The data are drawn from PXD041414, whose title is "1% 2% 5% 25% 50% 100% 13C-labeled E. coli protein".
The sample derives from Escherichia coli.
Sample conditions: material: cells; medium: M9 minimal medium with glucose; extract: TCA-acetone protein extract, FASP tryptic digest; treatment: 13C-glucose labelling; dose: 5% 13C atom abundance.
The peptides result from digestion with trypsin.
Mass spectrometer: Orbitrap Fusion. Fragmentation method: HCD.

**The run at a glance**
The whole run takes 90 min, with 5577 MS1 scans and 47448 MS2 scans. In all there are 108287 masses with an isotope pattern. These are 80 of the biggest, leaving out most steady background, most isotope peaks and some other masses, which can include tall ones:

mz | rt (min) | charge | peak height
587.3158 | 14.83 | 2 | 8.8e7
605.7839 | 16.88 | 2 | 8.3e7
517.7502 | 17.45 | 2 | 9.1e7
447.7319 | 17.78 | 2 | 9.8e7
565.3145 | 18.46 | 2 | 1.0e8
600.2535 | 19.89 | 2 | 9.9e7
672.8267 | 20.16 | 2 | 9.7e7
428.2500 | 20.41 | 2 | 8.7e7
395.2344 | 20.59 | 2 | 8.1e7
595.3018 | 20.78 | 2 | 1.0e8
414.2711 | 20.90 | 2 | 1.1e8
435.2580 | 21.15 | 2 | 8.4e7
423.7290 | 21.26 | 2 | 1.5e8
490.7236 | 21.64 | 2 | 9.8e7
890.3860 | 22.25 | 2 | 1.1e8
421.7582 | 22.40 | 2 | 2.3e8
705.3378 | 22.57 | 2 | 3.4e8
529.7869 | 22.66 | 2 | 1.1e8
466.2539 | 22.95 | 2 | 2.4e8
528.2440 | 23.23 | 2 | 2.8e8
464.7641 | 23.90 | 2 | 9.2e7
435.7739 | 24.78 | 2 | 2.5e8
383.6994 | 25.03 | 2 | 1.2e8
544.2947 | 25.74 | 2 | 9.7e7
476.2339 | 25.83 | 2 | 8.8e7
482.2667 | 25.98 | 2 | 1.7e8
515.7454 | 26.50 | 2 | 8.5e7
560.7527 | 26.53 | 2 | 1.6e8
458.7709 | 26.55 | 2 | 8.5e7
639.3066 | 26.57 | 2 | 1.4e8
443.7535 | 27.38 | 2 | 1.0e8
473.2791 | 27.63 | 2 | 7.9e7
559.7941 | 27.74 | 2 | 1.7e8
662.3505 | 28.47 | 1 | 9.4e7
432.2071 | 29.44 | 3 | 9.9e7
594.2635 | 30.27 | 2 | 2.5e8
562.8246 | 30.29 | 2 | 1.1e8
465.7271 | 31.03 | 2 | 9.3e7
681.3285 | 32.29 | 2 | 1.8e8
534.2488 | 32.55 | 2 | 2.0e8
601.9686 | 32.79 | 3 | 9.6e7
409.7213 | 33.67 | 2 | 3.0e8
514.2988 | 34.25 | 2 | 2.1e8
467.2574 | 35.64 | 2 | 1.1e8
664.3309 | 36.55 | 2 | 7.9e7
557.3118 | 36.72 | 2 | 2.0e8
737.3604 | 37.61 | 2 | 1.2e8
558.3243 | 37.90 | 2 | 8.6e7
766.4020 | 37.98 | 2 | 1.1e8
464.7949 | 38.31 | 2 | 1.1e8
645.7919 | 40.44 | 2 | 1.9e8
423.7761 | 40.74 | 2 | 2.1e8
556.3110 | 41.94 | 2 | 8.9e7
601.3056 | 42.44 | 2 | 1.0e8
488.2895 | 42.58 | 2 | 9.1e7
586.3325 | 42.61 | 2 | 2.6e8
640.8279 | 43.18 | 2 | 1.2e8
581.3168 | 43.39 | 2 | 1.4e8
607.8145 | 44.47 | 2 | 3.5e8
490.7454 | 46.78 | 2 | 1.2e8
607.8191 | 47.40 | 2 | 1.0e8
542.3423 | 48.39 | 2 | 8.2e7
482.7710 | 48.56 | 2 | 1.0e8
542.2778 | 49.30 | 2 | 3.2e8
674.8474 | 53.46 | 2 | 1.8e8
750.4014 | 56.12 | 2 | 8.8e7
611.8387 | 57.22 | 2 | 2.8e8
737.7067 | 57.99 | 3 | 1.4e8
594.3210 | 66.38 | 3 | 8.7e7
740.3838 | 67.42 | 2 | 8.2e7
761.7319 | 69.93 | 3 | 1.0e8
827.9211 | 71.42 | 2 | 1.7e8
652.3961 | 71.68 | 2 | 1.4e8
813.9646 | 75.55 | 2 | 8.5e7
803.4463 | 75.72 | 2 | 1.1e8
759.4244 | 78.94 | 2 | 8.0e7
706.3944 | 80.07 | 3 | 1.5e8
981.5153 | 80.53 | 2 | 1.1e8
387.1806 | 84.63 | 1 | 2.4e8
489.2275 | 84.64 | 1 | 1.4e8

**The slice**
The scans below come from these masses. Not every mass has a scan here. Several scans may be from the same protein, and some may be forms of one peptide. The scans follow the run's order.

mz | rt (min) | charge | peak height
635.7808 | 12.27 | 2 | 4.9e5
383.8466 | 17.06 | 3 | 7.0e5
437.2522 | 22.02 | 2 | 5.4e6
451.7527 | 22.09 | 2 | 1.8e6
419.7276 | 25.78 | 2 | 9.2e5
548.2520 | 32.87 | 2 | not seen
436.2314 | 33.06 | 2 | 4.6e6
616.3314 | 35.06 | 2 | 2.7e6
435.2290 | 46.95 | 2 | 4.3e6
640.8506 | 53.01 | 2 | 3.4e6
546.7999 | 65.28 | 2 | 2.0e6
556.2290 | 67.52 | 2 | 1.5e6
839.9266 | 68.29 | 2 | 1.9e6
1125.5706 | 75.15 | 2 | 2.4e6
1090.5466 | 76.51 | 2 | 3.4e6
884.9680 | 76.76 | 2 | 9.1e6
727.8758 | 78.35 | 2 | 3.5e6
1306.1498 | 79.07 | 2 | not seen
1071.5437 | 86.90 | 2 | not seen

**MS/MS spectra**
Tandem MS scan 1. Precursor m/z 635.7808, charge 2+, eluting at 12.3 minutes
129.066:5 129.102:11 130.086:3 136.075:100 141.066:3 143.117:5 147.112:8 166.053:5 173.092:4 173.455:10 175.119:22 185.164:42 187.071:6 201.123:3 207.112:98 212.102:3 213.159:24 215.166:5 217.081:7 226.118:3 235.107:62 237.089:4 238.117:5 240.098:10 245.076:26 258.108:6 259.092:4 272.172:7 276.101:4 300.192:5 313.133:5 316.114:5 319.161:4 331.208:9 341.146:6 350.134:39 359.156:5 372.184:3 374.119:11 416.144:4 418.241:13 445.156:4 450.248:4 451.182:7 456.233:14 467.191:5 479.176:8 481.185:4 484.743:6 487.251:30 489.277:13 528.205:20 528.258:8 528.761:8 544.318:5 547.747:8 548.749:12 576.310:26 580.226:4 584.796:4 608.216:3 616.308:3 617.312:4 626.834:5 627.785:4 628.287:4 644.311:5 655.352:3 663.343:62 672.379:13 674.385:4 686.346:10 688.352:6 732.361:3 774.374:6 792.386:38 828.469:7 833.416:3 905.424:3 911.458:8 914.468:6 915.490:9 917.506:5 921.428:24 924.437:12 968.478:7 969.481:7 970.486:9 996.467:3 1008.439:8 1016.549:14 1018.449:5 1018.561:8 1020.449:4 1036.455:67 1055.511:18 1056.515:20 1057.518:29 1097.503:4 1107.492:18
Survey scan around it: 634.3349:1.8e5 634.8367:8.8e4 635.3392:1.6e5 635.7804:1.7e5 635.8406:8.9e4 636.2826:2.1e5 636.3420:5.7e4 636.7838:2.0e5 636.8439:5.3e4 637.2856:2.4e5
Peaks accounted for:
y1 +R: 175.119
y3 +GV: 331.208
y4 +S: 418.241
y5 +A: 489.277
y6 +S: 576.310
y7 +S: 663.343
y8 +E: 792.386
y9 +E: 921.428
y10 +D: 1036.455
y11 +A: 1107.492
b2 +YA: 235.107
b3 +D: 350.134
b4 +E: 479.176
b5 +E: 608.216
y8-H2O: 774.374
y10-H2O: 1018.449
a2: 207.112
a4: 451.182
a5: 580.226
internal-AD: 187.071
internal-ES: 217.081
internal-DE: 245.076
internal-EE: 259.092
internal-ADE: 316.114
internal-DEE: 374.119
internal-ADEE: 445.156
immonium Y: 136.075
First choice: YADEESSASGVR 99%
Source protein: Cation efflux system protein CusB (cusB, Q8XEH9)
Probably co-isolated: VLSGPQAQPAGDK [z=2] - y1 147.112, b2 213.159, b3 300.192, y3 319.161, y5 487.251, y7 686.346, y9 911.458, y10 968.478, y11 1055.511

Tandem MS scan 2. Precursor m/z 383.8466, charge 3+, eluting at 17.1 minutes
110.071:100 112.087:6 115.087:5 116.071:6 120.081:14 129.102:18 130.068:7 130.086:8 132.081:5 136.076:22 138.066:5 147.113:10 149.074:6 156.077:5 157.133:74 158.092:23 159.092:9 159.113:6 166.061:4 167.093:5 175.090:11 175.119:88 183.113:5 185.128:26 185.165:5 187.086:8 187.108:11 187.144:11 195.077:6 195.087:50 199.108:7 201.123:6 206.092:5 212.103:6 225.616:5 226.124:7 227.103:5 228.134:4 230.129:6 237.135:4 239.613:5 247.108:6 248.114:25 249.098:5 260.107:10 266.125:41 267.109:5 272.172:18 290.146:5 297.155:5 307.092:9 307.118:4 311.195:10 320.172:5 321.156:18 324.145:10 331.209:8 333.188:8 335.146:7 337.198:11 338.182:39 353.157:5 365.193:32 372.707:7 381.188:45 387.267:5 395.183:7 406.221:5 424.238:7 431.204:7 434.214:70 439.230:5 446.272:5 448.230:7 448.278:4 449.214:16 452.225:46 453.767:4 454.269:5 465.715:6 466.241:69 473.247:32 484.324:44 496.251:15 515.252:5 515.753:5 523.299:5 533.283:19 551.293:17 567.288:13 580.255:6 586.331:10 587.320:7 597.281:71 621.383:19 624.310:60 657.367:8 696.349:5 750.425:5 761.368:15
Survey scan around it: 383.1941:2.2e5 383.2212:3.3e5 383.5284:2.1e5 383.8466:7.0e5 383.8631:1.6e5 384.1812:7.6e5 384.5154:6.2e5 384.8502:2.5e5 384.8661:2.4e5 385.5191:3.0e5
Peaks accounted for:
y1 +R: 175.119
y2 +Y: 338.182
y3 +T: 439.230
y4 +G: 496.251
y5 +A: 567.288
y6 +G: 624.310
y7 +H: 761.368
y7^2+: 381.188
y1-NH3: 158.092
y2-H2O: 320.172
y2-NH3: 321.156
y8-NH3^2+: 465.715
a2: 175.090
internal-AWH: 395.183
immonium H: 110.071
immonium R-NH3: 112.087
immonium Y: 136.076
immonium W: 159.092
First choice: MAWHGAGTYR 99%
Source protein: Catalase-peroxidase 1 (katG1, Q7A978) (or a close relative)
Probably co-isolated: HGAVSVMQYR [z=3] - b2 195.087, b3 266.125, b4 365.193, b5 452.225, y3 466.241, b6 551.293, y4 597.281, y5 696.349

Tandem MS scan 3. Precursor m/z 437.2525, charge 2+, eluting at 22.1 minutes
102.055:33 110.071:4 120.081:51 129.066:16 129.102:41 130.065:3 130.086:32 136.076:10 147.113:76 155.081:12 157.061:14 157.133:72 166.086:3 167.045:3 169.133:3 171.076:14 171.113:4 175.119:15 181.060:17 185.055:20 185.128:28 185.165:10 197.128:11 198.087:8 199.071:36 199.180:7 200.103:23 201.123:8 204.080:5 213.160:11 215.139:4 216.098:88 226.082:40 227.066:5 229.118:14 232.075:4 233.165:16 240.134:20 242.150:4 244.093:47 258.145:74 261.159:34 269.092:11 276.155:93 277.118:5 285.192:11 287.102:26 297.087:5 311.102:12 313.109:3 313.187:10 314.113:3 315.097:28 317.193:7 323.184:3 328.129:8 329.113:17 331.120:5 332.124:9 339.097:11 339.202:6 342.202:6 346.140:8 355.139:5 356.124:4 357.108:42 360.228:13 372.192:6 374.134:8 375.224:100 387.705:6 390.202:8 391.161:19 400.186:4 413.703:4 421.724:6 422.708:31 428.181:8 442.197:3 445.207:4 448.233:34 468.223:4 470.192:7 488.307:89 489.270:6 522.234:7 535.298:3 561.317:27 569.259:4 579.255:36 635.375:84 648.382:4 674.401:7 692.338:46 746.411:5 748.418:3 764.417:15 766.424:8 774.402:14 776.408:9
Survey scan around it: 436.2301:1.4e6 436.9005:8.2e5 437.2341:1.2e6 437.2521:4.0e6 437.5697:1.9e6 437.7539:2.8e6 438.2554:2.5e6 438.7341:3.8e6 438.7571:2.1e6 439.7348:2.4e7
Peaks accounted for:
y1 +R: 175.119
y3 +AA: 317.193
y4 +M: 448.233
y5 +I: 561.317
y6 +L: 674.401
b2 +AG: 129.066
b3 +A: 200.103
b4 +L: 313.187
a4: 285.192
First choice: AGALIMAAR 90%
Source protein: Transcription termination/antitermination protein NusA (nusA, P0AFF8)

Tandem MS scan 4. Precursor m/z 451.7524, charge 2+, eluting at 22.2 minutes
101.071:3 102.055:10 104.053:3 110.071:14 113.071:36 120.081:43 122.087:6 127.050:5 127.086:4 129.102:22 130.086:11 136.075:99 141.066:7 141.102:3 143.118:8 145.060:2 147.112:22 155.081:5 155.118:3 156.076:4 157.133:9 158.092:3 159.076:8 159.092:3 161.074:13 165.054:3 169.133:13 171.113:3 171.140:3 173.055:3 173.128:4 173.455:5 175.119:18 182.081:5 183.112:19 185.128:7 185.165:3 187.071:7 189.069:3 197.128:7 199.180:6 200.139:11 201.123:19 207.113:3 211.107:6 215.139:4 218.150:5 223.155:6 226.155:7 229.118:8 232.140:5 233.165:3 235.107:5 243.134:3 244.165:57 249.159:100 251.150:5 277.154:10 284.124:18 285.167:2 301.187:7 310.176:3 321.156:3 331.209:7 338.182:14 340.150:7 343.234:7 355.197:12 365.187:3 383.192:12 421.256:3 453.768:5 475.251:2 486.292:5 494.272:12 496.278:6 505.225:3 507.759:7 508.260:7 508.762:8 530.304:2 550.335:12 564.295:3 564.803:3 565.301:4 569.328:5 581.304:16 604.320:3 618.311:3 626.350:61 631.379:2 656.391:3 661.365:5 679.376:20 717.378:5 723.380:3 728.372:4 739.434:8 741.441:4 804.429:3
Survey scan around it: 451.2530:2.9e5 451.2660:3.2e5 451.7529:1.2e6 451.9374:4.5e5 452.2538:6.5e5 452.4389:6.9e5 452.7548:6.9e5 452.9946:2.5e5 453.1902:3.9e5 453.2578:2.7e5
Peaks accounted for:
y1 +K: 147.112
y2 +P: 244.165
y3 +V: 343.234
y5 +PE: 569.328
y5^2+: 285.167
y6 +G: 626.350
y7 +I: 739.434
b2 +YI: 277.154
y1-H2O: 129.102
y1-NH3: 130.086
y2-H2O: 226.155
a2: 249.159
internal-GPE: 284.124
internal-GPEV: 383.192
immonium E: 102.055
immonium Y: 136.075
First choice: YIGPEVPK 99%
Source protein: Catalase-peroxidase 1 (katG1, Q7A978) (or a close relative)

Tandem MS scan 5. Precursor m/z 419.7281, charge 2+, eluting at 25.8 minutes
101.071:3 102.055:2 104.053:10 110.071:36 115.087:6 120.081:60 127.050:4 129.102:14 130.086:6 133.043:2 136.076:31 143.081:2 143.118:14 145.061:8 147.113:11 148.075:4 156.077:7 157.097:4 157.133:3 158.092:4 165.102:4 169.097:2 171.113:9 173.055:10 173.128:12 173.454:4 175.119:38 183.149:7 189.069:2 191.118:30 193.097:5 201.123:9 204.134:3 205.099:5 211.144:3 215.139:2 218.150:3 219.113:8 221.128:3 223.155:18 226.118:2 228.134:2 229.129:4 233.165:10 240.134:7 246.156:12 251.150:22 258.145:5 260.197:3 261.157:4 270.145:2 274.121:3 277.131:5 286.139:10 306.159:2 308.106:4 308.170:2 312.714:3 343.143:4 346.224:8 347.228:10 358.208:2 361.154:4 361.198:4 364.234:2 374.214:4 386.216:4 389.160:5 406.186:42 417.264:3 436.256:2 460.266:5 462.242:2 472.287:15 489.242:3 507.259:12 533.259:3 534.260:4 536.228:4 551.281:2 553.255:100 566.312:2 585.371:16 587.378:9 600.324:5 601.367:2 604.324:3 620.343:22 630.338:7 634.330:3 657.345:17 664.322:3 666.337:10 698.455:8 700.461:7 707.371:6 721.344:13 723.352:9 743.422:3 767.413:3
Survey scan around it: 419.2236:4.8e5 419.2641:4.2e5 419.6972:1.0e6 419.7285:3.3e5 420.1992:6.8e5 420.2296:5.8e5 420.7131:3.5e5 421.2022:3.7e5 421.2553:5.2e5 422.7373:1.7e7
Peaks accounted for:
y1 +K: 147.113
y2 +I: 260.197
y3 +S: 347.228
y4 +C(+57.02): 507.259
y5 +I: 620.343
y6 +F: 767.413
b2 +AF: 219.113
y1-H2O: 129.102
y1-NH3: 130.086
a2: 191.118
immonium F: 120.081
immonium C(cam): 133.043
First choice: AFIC(+57.02)SIK 99%
Source protein: Protein SseB (sseB, P0AFZ1)
Probably co-isolated: DGLFC(+57.02)AR [z=2] - b2 173.055, y1 175.119, y2 246.156, b3 286.139, y3 406.186, y4 553.255, y5 666.337

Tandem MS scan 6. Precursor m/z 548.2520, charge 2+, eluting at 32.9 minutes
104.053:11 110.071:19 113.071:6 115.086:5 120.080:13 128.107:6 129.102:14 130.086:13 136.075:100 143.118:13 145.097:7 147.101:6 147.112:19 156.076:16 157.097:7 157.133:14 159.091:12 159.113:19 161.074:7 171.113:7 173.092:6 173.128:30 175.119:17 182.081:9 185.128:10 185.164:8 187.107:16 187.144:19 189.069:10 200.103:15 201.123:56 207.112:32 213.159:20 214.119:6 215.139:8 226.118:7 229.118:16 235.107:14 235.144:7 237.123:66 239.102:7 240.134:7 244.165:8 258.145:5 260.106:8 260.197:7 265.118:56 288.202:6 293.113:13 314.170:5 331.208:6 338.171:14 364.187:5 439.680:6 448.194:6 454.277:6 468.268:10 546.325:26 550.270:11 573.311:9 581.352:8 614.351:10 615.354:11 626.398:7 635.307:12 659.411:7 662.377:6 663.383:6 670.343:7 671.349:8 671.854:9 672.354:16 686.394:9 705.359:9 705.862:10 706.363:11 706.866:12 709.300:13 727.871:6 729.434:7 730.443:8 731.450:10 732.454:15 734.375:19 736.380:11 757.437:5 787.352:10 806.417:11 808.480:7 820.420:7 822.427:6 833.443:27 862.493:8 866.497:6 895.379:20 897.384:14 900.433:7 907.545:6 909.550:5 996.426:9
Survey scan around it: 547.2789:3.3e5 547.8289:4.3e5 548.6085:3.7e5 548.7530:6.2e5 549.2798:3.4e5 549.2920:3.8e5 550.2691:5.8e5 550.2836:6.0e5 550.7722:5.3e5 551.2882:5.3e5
Peaks accounted for:
y1 +K: 147.112
y2 +L: 260.197
y5 +C(+57.02)C(+57.02)E: 709.300
y6 +W: 895.379
y6^2+: 448.194
y7 +T: 996.426
b2 +VT: 201.123
y1-H2O: 129.102
y1-NH3: 130.086
y6-NH3^2+: 439.680
a2: 173.128
immonium W: 159.091
First choice: VTWC(+57.02)C(+57.02)ELK 90%
Source protein: DNA ligase (ligA, Q8XBL5)

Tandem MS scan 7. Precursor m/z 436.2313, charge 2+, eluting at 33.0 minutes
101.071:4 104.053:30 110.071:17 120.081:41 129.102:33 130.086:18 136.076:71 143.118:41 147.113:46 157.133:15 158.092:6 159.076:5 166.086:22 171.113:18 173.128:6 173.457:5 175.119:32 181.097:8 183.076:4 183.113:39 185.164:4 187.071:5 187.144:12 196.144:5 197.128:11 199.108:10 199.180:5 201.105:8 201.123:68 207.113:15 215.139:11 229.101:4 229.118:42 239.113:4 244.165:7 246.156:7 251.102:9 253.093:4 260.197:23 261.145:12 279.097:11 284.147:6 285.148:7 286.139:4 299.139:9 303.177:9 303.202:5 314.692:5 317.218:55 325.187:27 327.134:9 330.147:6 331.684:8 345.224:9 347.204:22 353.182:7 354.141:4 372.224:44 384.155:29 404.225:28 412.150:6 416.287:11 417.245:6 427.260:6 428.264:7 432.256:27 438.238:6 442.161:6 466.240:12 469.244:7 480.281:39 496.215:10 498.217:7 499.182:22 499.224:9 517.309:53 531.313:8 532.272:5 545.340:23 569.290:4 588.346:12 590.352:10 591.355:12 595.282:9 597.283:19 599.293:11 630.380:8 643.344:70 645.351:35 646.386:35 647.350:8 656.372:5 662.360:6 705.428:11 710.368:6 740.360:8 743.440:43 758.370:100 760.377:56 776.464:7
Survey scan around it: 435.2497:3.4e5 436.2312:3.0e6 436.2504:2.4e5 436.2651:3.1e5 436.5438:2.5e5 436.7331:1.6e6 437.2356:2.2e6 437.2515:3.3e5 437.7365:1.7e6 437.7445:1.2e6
Peaks accounted for:
y1 +K: 147.113
y2 +L: 260.197
y3 +G: 317.218
y4 +Y: 480.281
y5 +Y: 643.344
y6 +D: 758.370
b2 +LD: 229.118
y1-H2O: 129.102
y1-NH3: 130.086
y6-H2O: 740.360
a2: 201.123
internal-YYG: 384.155
internal-DYY: 442.161
internal-DYYG: 499.182
immonium Y: 136.076
First choice: LDYYGLK 99%
Source protein: Catalase-peroxidase 1 (katG1, Q7A978) (or a close relative)

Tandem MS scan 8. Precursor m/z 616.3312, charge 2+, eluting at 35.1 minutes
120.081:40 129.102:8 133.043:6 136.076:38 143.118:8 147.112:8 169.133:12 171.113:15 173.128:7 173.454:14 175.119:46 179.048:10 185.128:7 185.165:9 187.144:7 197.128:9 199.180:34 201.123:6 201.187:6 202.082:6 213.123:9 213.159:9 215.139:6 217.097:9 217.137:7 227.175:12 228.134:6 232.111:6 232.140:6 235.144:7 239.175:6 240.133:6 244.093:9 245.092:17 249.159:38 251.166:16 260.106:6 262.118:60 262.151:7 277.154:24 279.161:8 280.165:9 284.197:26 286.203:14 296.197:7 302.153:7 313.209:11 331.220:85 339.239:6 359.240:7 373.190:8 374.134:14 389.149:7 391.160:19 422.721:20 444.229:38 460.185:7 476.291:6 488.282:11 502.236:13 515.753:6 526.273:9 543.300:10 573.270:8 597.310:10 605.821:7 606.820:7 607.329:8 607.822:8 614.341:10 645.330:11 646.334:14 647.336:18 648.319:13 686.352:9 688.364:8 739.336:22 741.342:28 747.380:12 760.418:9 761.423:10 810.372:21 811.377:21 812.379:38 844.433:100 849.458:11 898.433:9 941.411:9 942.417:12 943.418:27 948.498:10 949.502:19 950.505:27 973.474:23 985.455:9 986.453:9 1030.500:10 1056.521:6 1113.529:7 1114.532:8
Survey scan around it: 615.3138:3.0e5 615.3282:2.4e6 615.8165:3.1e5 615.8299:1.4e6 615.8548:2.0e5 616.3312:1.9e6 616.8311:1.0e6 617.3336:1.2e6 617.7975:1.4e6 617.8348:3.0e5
Peaks accounted for: none made
First choice: no reliable match

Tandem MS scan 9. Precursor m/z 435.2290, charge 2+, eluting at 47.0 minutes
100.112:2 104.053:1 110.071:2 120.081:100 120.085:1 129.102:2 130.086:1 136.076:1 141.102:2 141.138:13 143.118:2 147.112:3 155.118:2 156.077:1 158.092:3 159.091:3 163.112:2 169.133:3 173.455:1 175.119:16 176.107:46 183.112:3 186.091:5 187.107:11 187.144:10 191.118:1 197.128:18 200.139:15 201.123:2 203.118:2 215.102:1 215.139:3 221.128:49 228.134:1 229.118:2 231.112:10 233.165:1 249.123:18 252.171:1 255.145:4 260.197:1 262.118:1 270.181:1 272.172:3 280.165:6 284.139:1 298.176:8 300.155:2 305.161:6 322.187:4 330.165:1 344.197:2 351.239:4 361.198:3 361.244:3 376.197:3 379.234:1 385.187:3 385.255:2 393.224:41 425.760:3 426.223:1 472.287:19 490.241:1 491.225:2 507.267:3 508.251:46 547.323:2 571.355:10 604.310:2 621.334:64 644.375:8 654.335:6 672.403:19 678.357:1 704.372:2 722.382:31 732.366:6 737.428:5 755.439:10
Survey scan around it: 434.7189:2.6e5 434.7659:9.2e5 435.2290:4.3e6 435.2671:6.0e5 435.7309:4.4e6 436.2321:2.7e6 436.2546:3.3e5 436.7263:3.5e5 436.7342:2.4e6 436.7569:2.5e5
Peaks accounted for:
y1 +R: 175.119
y2 +F: 322.187
y3 +A: 393.224
y4 +D: 508.251
y5 +I: 621.334
y6 +T: 722.382
b2 +FT: 249.123
y1-NH3: 158.092
y2-NH3: 305.161
y3-NH3: 376.197
y4-H2O: 490.241
y4-NH3: 491.225
y5-NH3: 604.310
y6-H2O: 704.372
b2-H2O: 231.112
b3-H2O: 344.197
a2: 221.128
parent-H2O^2+: 426.223
internal-TI-CO: 187.144
internal-TI-H2O: 197.128
internal-ID-CO: 201.123
internal-TI: 215.139
internal-ID: 229.118
internal-IDA: 300.155
internal-TID: 330.165
immonium F: 120.081
First choice: FTIDAFR 99%
Source protein: 3-isopropylmalate dehydratase small subunit (leuD, Q8XA01)

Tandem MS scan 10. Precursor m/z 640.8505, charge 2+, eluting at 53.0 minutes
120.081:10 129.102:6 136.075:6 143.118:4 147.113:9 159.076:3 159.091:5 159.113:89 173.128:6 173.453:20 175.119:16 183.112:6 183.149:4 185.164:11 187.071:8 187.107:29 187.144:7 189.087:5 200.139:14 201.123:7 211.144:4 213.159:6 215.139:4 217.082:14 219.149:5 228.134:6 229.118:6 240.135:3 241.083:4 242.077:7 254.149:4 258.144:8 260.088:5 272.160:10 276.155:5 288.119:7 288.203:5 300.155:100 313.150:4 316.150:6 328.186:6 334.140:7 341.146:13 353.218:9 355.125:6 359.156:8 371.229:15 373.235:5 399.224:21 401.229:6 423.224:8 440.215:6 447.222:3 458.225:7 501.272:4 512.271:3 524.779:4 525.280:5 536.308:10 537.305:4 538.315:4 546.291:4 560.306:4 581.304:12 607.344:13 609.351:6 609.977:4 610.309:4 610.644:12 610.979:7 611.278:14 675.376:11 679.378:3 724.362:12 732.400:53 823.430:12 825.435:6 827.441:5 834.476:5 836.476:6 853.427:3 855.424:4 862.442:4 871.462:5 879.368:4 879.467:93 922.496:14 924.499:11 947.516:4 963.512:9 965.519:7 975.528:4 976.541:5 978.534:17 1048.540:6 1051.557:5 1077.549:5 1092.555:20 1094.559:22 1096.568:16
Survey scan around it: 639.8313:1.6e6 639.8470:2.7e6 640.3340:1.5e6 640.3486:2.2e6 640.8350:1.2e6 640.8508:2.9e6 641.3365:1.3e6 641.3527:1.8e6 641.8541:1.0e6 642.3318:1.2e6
Peaks accounted for: none made
First choice: not identified
Some peaks fit a peptide that may have been co-isolated: DGSVVVLGYTDR [z=2] - y1 175.119, b3 260.088, b4 359.156, b5 458.225, y5 611.278, y6 724.362, y7 823.430, y8 922.496

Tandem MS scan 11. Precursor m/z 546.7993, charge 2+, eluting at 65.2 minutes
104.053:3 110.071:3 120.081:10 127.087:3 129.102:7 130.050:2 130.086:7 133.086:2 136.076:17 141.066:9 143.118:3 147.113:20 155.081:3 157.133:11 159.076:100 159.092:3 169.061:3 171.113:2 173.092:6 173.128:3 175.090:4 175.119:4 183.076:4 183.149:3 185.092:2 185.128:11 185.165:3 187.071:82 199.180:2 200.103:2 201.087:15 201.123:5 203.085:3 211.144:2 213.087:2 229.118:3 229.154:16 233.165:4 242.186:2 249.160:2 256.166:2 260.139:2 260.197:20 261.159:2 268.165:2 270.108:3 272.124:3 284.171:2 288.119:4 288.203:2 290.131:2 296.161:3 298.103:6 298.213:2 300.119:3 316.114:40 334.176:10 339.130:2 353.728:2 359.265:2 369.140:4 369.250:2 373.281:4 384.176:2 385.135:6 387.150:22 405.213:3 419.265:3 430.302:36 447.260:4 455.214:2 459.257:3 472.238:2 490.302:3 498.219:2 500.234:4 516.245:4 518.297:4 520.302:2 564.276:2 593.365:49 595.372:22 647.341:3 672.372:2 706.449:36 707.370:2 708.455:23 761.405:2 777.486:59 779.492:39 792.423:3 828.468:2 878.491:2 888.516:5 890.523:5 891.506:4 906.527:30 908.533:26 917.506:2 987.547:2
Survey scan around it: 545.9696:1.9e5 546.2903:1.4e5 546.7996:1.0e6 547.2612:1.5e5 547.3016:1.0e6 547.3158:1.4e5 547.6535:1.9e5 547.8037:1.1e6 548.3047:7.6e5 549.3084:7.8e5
Peaks accounted for:
y1 +K: 147.113
y2 +L: 260.197
y3 +L: 373.281
y4 +G: 430.302
y5 +Y: 593.365
y6 +L: 706.449
y6^2+: 353.728
y7 +A: 777.486
y8 +E: 906.527
b2 +DA: 187.071
b3 +E: 316.114
b4 +A: 387.150
b5 +L: 500.234
y1-H2O: 129.102
y1-NH3: 130.086
y2-H2O: 242.186
y8-H2O: 888.516
b2-H2O: 169.061
b3-H2O: 298.103
b4-H2O: 369.140
a2: 159.076
a3: 288.119
a5: 472.238
internal-GL-CO: 143.118
internal-AL-CO: 157.133
internal-GL: 171.113
internal-AE-CO: 173.092
internal-AE-H2O: 183.076
internal-AL: 185.128
internal-AE: 201.087
internal-AEA: 272.124
internal-LYG: 334.176
internal-ALYG: 405.213
internal-LYGL: 447.260
immonium Y: 136.076
First choice: DAEALYGLLK 99%
Source protein: Signal recognition particle receptor FtsY (ftsY, P10121)

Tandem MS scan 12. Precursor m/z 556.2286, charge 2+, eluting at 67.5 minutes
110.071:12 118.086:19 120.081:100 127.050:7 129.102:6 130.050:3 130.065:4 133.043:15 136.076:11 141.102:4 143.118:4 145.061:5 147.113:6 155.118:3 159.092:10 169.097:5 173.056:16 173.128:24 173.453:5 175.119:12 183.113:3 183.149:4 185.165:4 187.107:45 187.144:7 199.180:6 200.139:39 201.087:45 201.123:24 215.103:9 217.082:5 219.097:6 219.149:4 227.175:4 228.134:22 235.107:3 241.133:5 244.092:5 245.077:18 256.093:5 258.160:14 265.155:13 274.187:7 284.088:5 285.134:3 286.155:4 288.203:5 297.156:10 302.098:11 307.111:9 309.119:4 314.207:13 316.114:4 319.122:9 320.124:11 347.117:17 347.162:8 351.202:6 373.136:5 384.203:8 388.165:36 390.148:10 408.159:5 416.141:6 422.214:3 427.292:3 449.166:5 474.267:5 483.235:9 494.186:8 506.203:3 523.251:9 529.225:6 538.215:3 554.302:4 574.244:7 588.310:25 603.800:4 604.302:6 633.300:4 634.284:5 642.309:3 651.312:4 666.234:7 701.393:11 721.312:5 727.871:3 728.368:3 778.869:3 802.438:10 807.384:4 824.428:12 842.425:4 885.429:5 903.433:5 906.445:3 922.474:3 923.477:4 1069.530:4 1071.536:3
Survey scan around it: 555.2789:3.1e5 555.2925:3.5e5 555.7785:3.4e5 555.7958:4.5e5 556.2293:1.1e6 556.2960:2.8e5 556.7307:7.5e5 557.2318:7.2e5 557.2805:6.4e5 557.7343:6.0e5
Peaks accounted for:
y2 +EA: 219.097
y5 +FGD: 538.215
b2 +NI: 228.134
b3 +C(+57.02): 388.165
b4 +W: 574.244
b5 +F: 721.312
y2-H2O: 201.087
y3-H2O: 316.114
y4-H2O: 373.136
a2: 200.139
internal-GDE-H2O: 284.088
internal-GDE: 302.098
internal-FGD: 320.124
internal-FGDE: 449.166
internal-C(+57.02)WF: 494.186
internal-WFGD: 506.203
immonium F: 120.081
immonium C(cam): 133.043
immonium W: 159.092
First choice: NIC(+57.02)WFGDEA 55%; else none of these 45%
Source protein: Transcription termination/antitermination protein NusA (nusA, P0AFF8), if the peptide is right

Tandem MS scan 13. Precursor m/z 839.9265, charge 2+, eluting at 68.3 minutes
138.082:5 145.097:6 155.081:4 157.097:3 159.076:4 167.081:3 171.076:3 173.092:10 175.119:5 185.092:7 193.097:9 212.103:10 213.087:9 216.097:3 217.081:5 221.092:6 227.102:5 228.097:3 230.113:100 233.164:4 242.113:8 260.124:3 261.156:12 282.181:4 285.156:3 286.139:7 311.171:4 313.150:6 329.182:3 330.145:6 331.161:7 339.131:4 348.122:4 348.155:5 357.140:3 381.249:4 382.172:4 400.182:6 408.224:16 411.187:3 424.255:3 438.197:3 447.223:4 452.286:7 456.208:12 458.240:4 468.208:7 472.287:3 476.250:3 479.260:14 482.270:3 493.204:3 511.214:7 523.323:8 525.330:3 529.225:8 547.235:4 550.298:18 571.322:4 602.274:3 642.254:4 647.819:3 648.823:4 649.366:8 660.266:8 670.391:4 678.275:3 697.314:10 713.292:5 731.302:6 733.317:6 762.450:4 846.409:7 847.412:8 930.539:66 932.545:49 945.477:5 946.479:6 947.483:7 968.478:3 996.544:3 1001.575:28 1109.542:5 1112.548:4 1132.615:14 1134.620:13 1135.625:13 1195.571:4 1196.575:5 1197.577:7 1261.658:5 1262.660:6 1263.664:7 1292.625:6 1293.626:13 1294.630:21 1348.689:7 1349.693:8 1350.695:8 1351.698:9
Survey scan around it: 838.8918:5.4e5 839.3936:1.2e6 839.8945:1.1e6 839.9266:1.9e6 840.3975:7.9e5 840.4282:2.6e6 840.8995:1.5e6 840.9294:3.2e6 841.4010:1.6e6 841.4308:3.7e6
Peaks accounted for:
y3 +GGK: 261.156
y4 +F: 408.224
y5 +A: 479.260
y6 +A: 550.298
y7 +V: 649.366
y8 +L: 762.450
y10 +PA: 930.539
y11 +A: 1001.575
y12 +M: 1132.615
y13 +E: 1261.658
y14 +S: 1348.689
b2 +AT: 173.092
b3 +G: 230.113
b4 +T: 331.161
b6 +SE: 547.235
b7 +M: 678.275
b2-H2O: 155.081
b3-H2O: 212.103
b4-H2O: 313.150
b5-H2O: 400.182
b6-H2O: 529.225
b7-H2O: 660.266
b8-H2O: 731.302
a2: 145.097
internal-TG: 159.076
internal-SE: 217.081
internal-TGT-H2O: 242.113
internal-TGT: 260.124
internal-PAL: 282.181
internal-SEM: 348.122
internal-PALV: 381.249
internal-PALVA: 452.286
internal-PALVAA: 523.323
y13 isotope: 1262.660
y13 2nd isotope: 1263.664
y14 isotope: 1349.693
y14 2nd isotope: 1350.695
y14 3rd isotope: 1351.698
First choice: ATGTSEMAPALVAAFGGK 99%
Source protein: PTS system glucose-specific EIICB component (ptsG, P69788)

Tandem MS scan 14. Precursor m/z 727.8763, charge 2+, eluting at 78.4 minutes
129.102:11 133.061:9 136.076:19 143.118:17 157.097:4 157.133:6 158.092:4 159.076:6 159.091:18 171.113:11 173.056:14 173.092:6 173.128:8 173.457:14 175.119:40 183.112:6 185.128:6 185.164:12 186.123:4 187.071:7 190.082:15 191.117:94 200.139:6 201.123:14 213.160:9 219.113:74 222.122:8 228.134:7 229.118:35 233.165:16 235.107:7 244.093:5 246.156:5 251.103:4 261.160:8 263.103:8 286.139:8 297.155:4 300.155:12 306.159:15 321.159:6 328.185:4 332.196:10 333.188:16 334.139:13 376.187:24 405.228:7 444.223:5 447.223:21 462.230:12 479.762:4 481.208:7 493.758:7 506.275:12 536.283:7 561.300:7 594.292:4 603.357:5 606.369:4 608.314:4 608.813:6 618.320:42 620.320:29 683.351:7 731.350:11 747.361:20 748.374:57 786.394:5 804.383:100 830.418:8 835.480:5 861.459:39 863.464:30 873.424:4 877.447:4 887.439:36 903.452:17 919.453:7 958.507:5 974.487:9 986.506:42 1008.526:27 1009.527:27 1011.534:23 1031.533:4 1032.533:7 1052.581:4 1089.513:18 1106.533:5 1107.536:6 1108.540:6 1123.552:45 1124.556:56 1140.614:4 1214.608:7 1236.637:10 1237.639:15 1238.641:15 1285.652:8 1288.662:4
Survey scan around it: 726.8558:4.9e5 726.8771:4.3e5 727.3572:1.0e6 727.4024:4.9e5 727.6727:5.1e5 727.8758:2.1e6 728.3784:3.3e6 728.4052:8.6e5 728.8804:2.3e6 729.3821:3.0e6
Peaks accounted for:
y1 +R: 175.119
y2 +M: 306.159
y3 +V: 405.228
y4 +T: 506.275
y5 +N: 620.320
y6 +Q: 748.374
y7 +L: 861.459
y8 +F: 1008.526
y9 +D: 1123.552
y10 +I: 1236.637
b2 +AF: 219.113
b3 +I: 332.196
b4 +D: 447.223
b5 +F: 594.292
y1-NH3: 158.092
y6-NH3: 731.350
y9-NH3: 1106.533
y11-H2O^2+: 683.351
a2: 191.117
internal-FID: 376.187
y8 isotope: 1009.527
y9-NH3 isotope: 1107.536
y9-NH3 2nd isotope: 1108.540
y9 isotope: 1124.556
y10 isotope: 1237.639
y10 2nd isotope: 1238.641
First choice: AFIDFLQNTVMR 99%
Source protein: Uncharacterized protein YiaF (yiaF, P0ADK2)

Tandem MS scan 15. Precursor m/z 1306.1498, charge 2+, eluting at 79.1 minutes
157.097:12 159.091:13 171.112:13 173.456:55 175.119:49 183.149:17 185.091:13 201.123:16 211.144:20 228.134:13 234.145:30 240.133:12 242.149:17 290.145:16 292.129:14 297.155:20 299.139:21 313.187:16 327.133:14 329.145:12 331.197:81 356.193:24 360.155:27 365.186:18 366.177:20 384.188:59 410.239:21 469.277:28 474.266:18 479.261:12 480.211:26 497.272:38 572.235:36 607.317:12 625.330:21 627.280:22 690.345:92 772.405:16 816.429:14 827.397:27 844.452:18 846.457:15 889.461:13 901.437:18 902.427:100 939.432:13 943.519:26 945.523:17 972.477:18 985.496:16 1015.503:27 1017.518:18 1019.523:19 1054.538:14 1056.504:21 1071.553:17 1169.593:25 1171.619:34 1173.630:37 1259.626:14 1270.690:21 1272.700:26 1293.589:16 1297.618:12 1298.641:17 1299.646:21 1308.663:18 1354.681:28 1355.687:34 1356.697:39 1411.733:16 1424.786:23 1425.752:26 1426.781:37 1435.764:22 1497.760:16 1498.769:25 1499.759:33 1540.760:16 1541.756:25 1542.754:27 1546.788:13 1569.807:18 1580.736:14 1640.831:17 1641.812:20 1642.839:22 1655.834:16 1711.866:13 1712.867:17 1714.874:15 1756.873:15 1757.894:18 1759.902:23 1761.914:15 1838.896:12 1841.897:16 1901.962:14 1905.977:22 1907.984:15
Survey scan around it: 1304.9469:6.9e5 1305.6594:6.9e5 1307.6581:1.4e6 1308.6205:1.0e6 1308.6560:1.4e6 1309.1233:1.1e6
Peaks accounted for:
y2 +SK: 234.145
y3 +P: 331.197
y6 +PFD: 690.345
y8 +PD: 902.427
y9 +I: 1015.503
y13: 1425.752
y14 +D: 1540.760
b2 +SP: 185.091
b5 +AGA: 384.188
b6 +I: 497.272
b7 +Q: 625.330
b8 +F: 772.405
b9 +E: 901.437
b10 +A: 972.477
b11 +V: 1071.553
b14 +DAP: 1354.681
y3-H2O: 313.187
y22-H2O^2+: 1169.593
b5-H2O: 366.177
b6-H2O: 479.261
b7-H2O: 607.317
b11-NH3: 1054.538
a2: 157.097
a3: 228.134
a5: 356.193
a6: 469.277
parent-NH3^2+: 1297.618
internal-GAI: 242.149
internal-PAGA: 297.155
internal-DPF: 360.155
internal-PAGAI: 410.239
internal-PDPFD: 572.235
b14 isotope: 1355.687
b14 2nd isotope: 1356.697
y14 isotope: 1541.756
y14 2nd isotope: 1542.754
First choice: SPAGAIQFEAVDAPEIIPDPFDPSK 99%
Source protein: Catalase-peroxidase 1 (katG1, Q7A978) (or a close relative)

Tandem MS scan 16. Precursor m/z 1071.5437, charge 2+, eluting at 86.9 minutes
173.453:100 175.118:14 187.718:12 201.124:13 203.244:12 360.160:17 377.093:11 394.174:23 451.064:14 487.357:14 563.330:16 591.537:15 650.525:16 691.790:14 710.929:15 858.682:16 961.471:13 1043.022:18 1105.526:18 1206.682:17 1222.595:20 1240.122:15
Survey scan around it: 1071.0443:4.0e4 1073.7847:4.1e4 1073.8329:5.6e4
Peaks accounted for: none made
First choice: unassigned

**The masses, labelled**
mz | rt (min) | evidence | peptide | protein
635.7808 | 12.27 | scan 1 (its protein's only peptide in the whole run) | YADEESSASGVR | cusB (rests on one peptide)
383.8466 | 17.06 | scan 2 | MAWHGAGTYR | katG1 (or a close relative)
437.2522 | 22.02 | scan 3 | AGALIMAAR | nusA
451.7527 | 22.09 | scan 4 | YIGPEVPK | katG1 (or a close relative)
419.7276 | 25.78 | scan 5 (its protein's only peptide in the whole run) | AFIC(+57.02)SIK | sseB (rests on one peptide)
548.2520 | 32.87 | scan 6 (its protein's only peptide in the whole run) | VTWC(+57.02)C(+57.02)ELK | ligA (rests on one peptide)
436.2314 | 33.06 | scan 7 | LDYYGLK | katG1 (or a close relative)
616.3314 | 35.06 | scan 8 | unknown | -
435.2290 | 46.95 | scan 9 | FTIDAFR | leuD
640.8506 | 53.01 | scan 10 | unknown | -
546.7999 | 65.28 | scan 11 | DAEALYGLLK | ftsY
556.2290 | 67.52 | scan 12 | NIC(+57.02)WFGDEA (uncertain) | nusA, if the peptide is right
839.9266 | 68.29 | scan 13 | ATGTSEMAPALVAAFGGK | ptsG
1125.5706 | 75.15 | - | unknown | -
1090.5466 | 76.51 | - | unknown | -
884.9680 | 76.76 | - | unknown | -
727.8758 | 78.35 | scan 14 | AFIDFLQNTVMR | yiaF
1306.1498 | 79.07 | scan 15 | SPAGAIQFEAVDAPEIIPDPFDPSK | katG1 (or a close relative)
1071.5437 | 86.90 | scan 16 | unknown | -

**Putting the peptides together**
- Scans 2, 4, 7 and 15: 4 peptides of Catalase-peroxidase 1 (katG1, Q7A978). These scans cover residues 69-75, 103-112, 343-367 and 422-429 of its 726 residues. Each could also come from a close relative.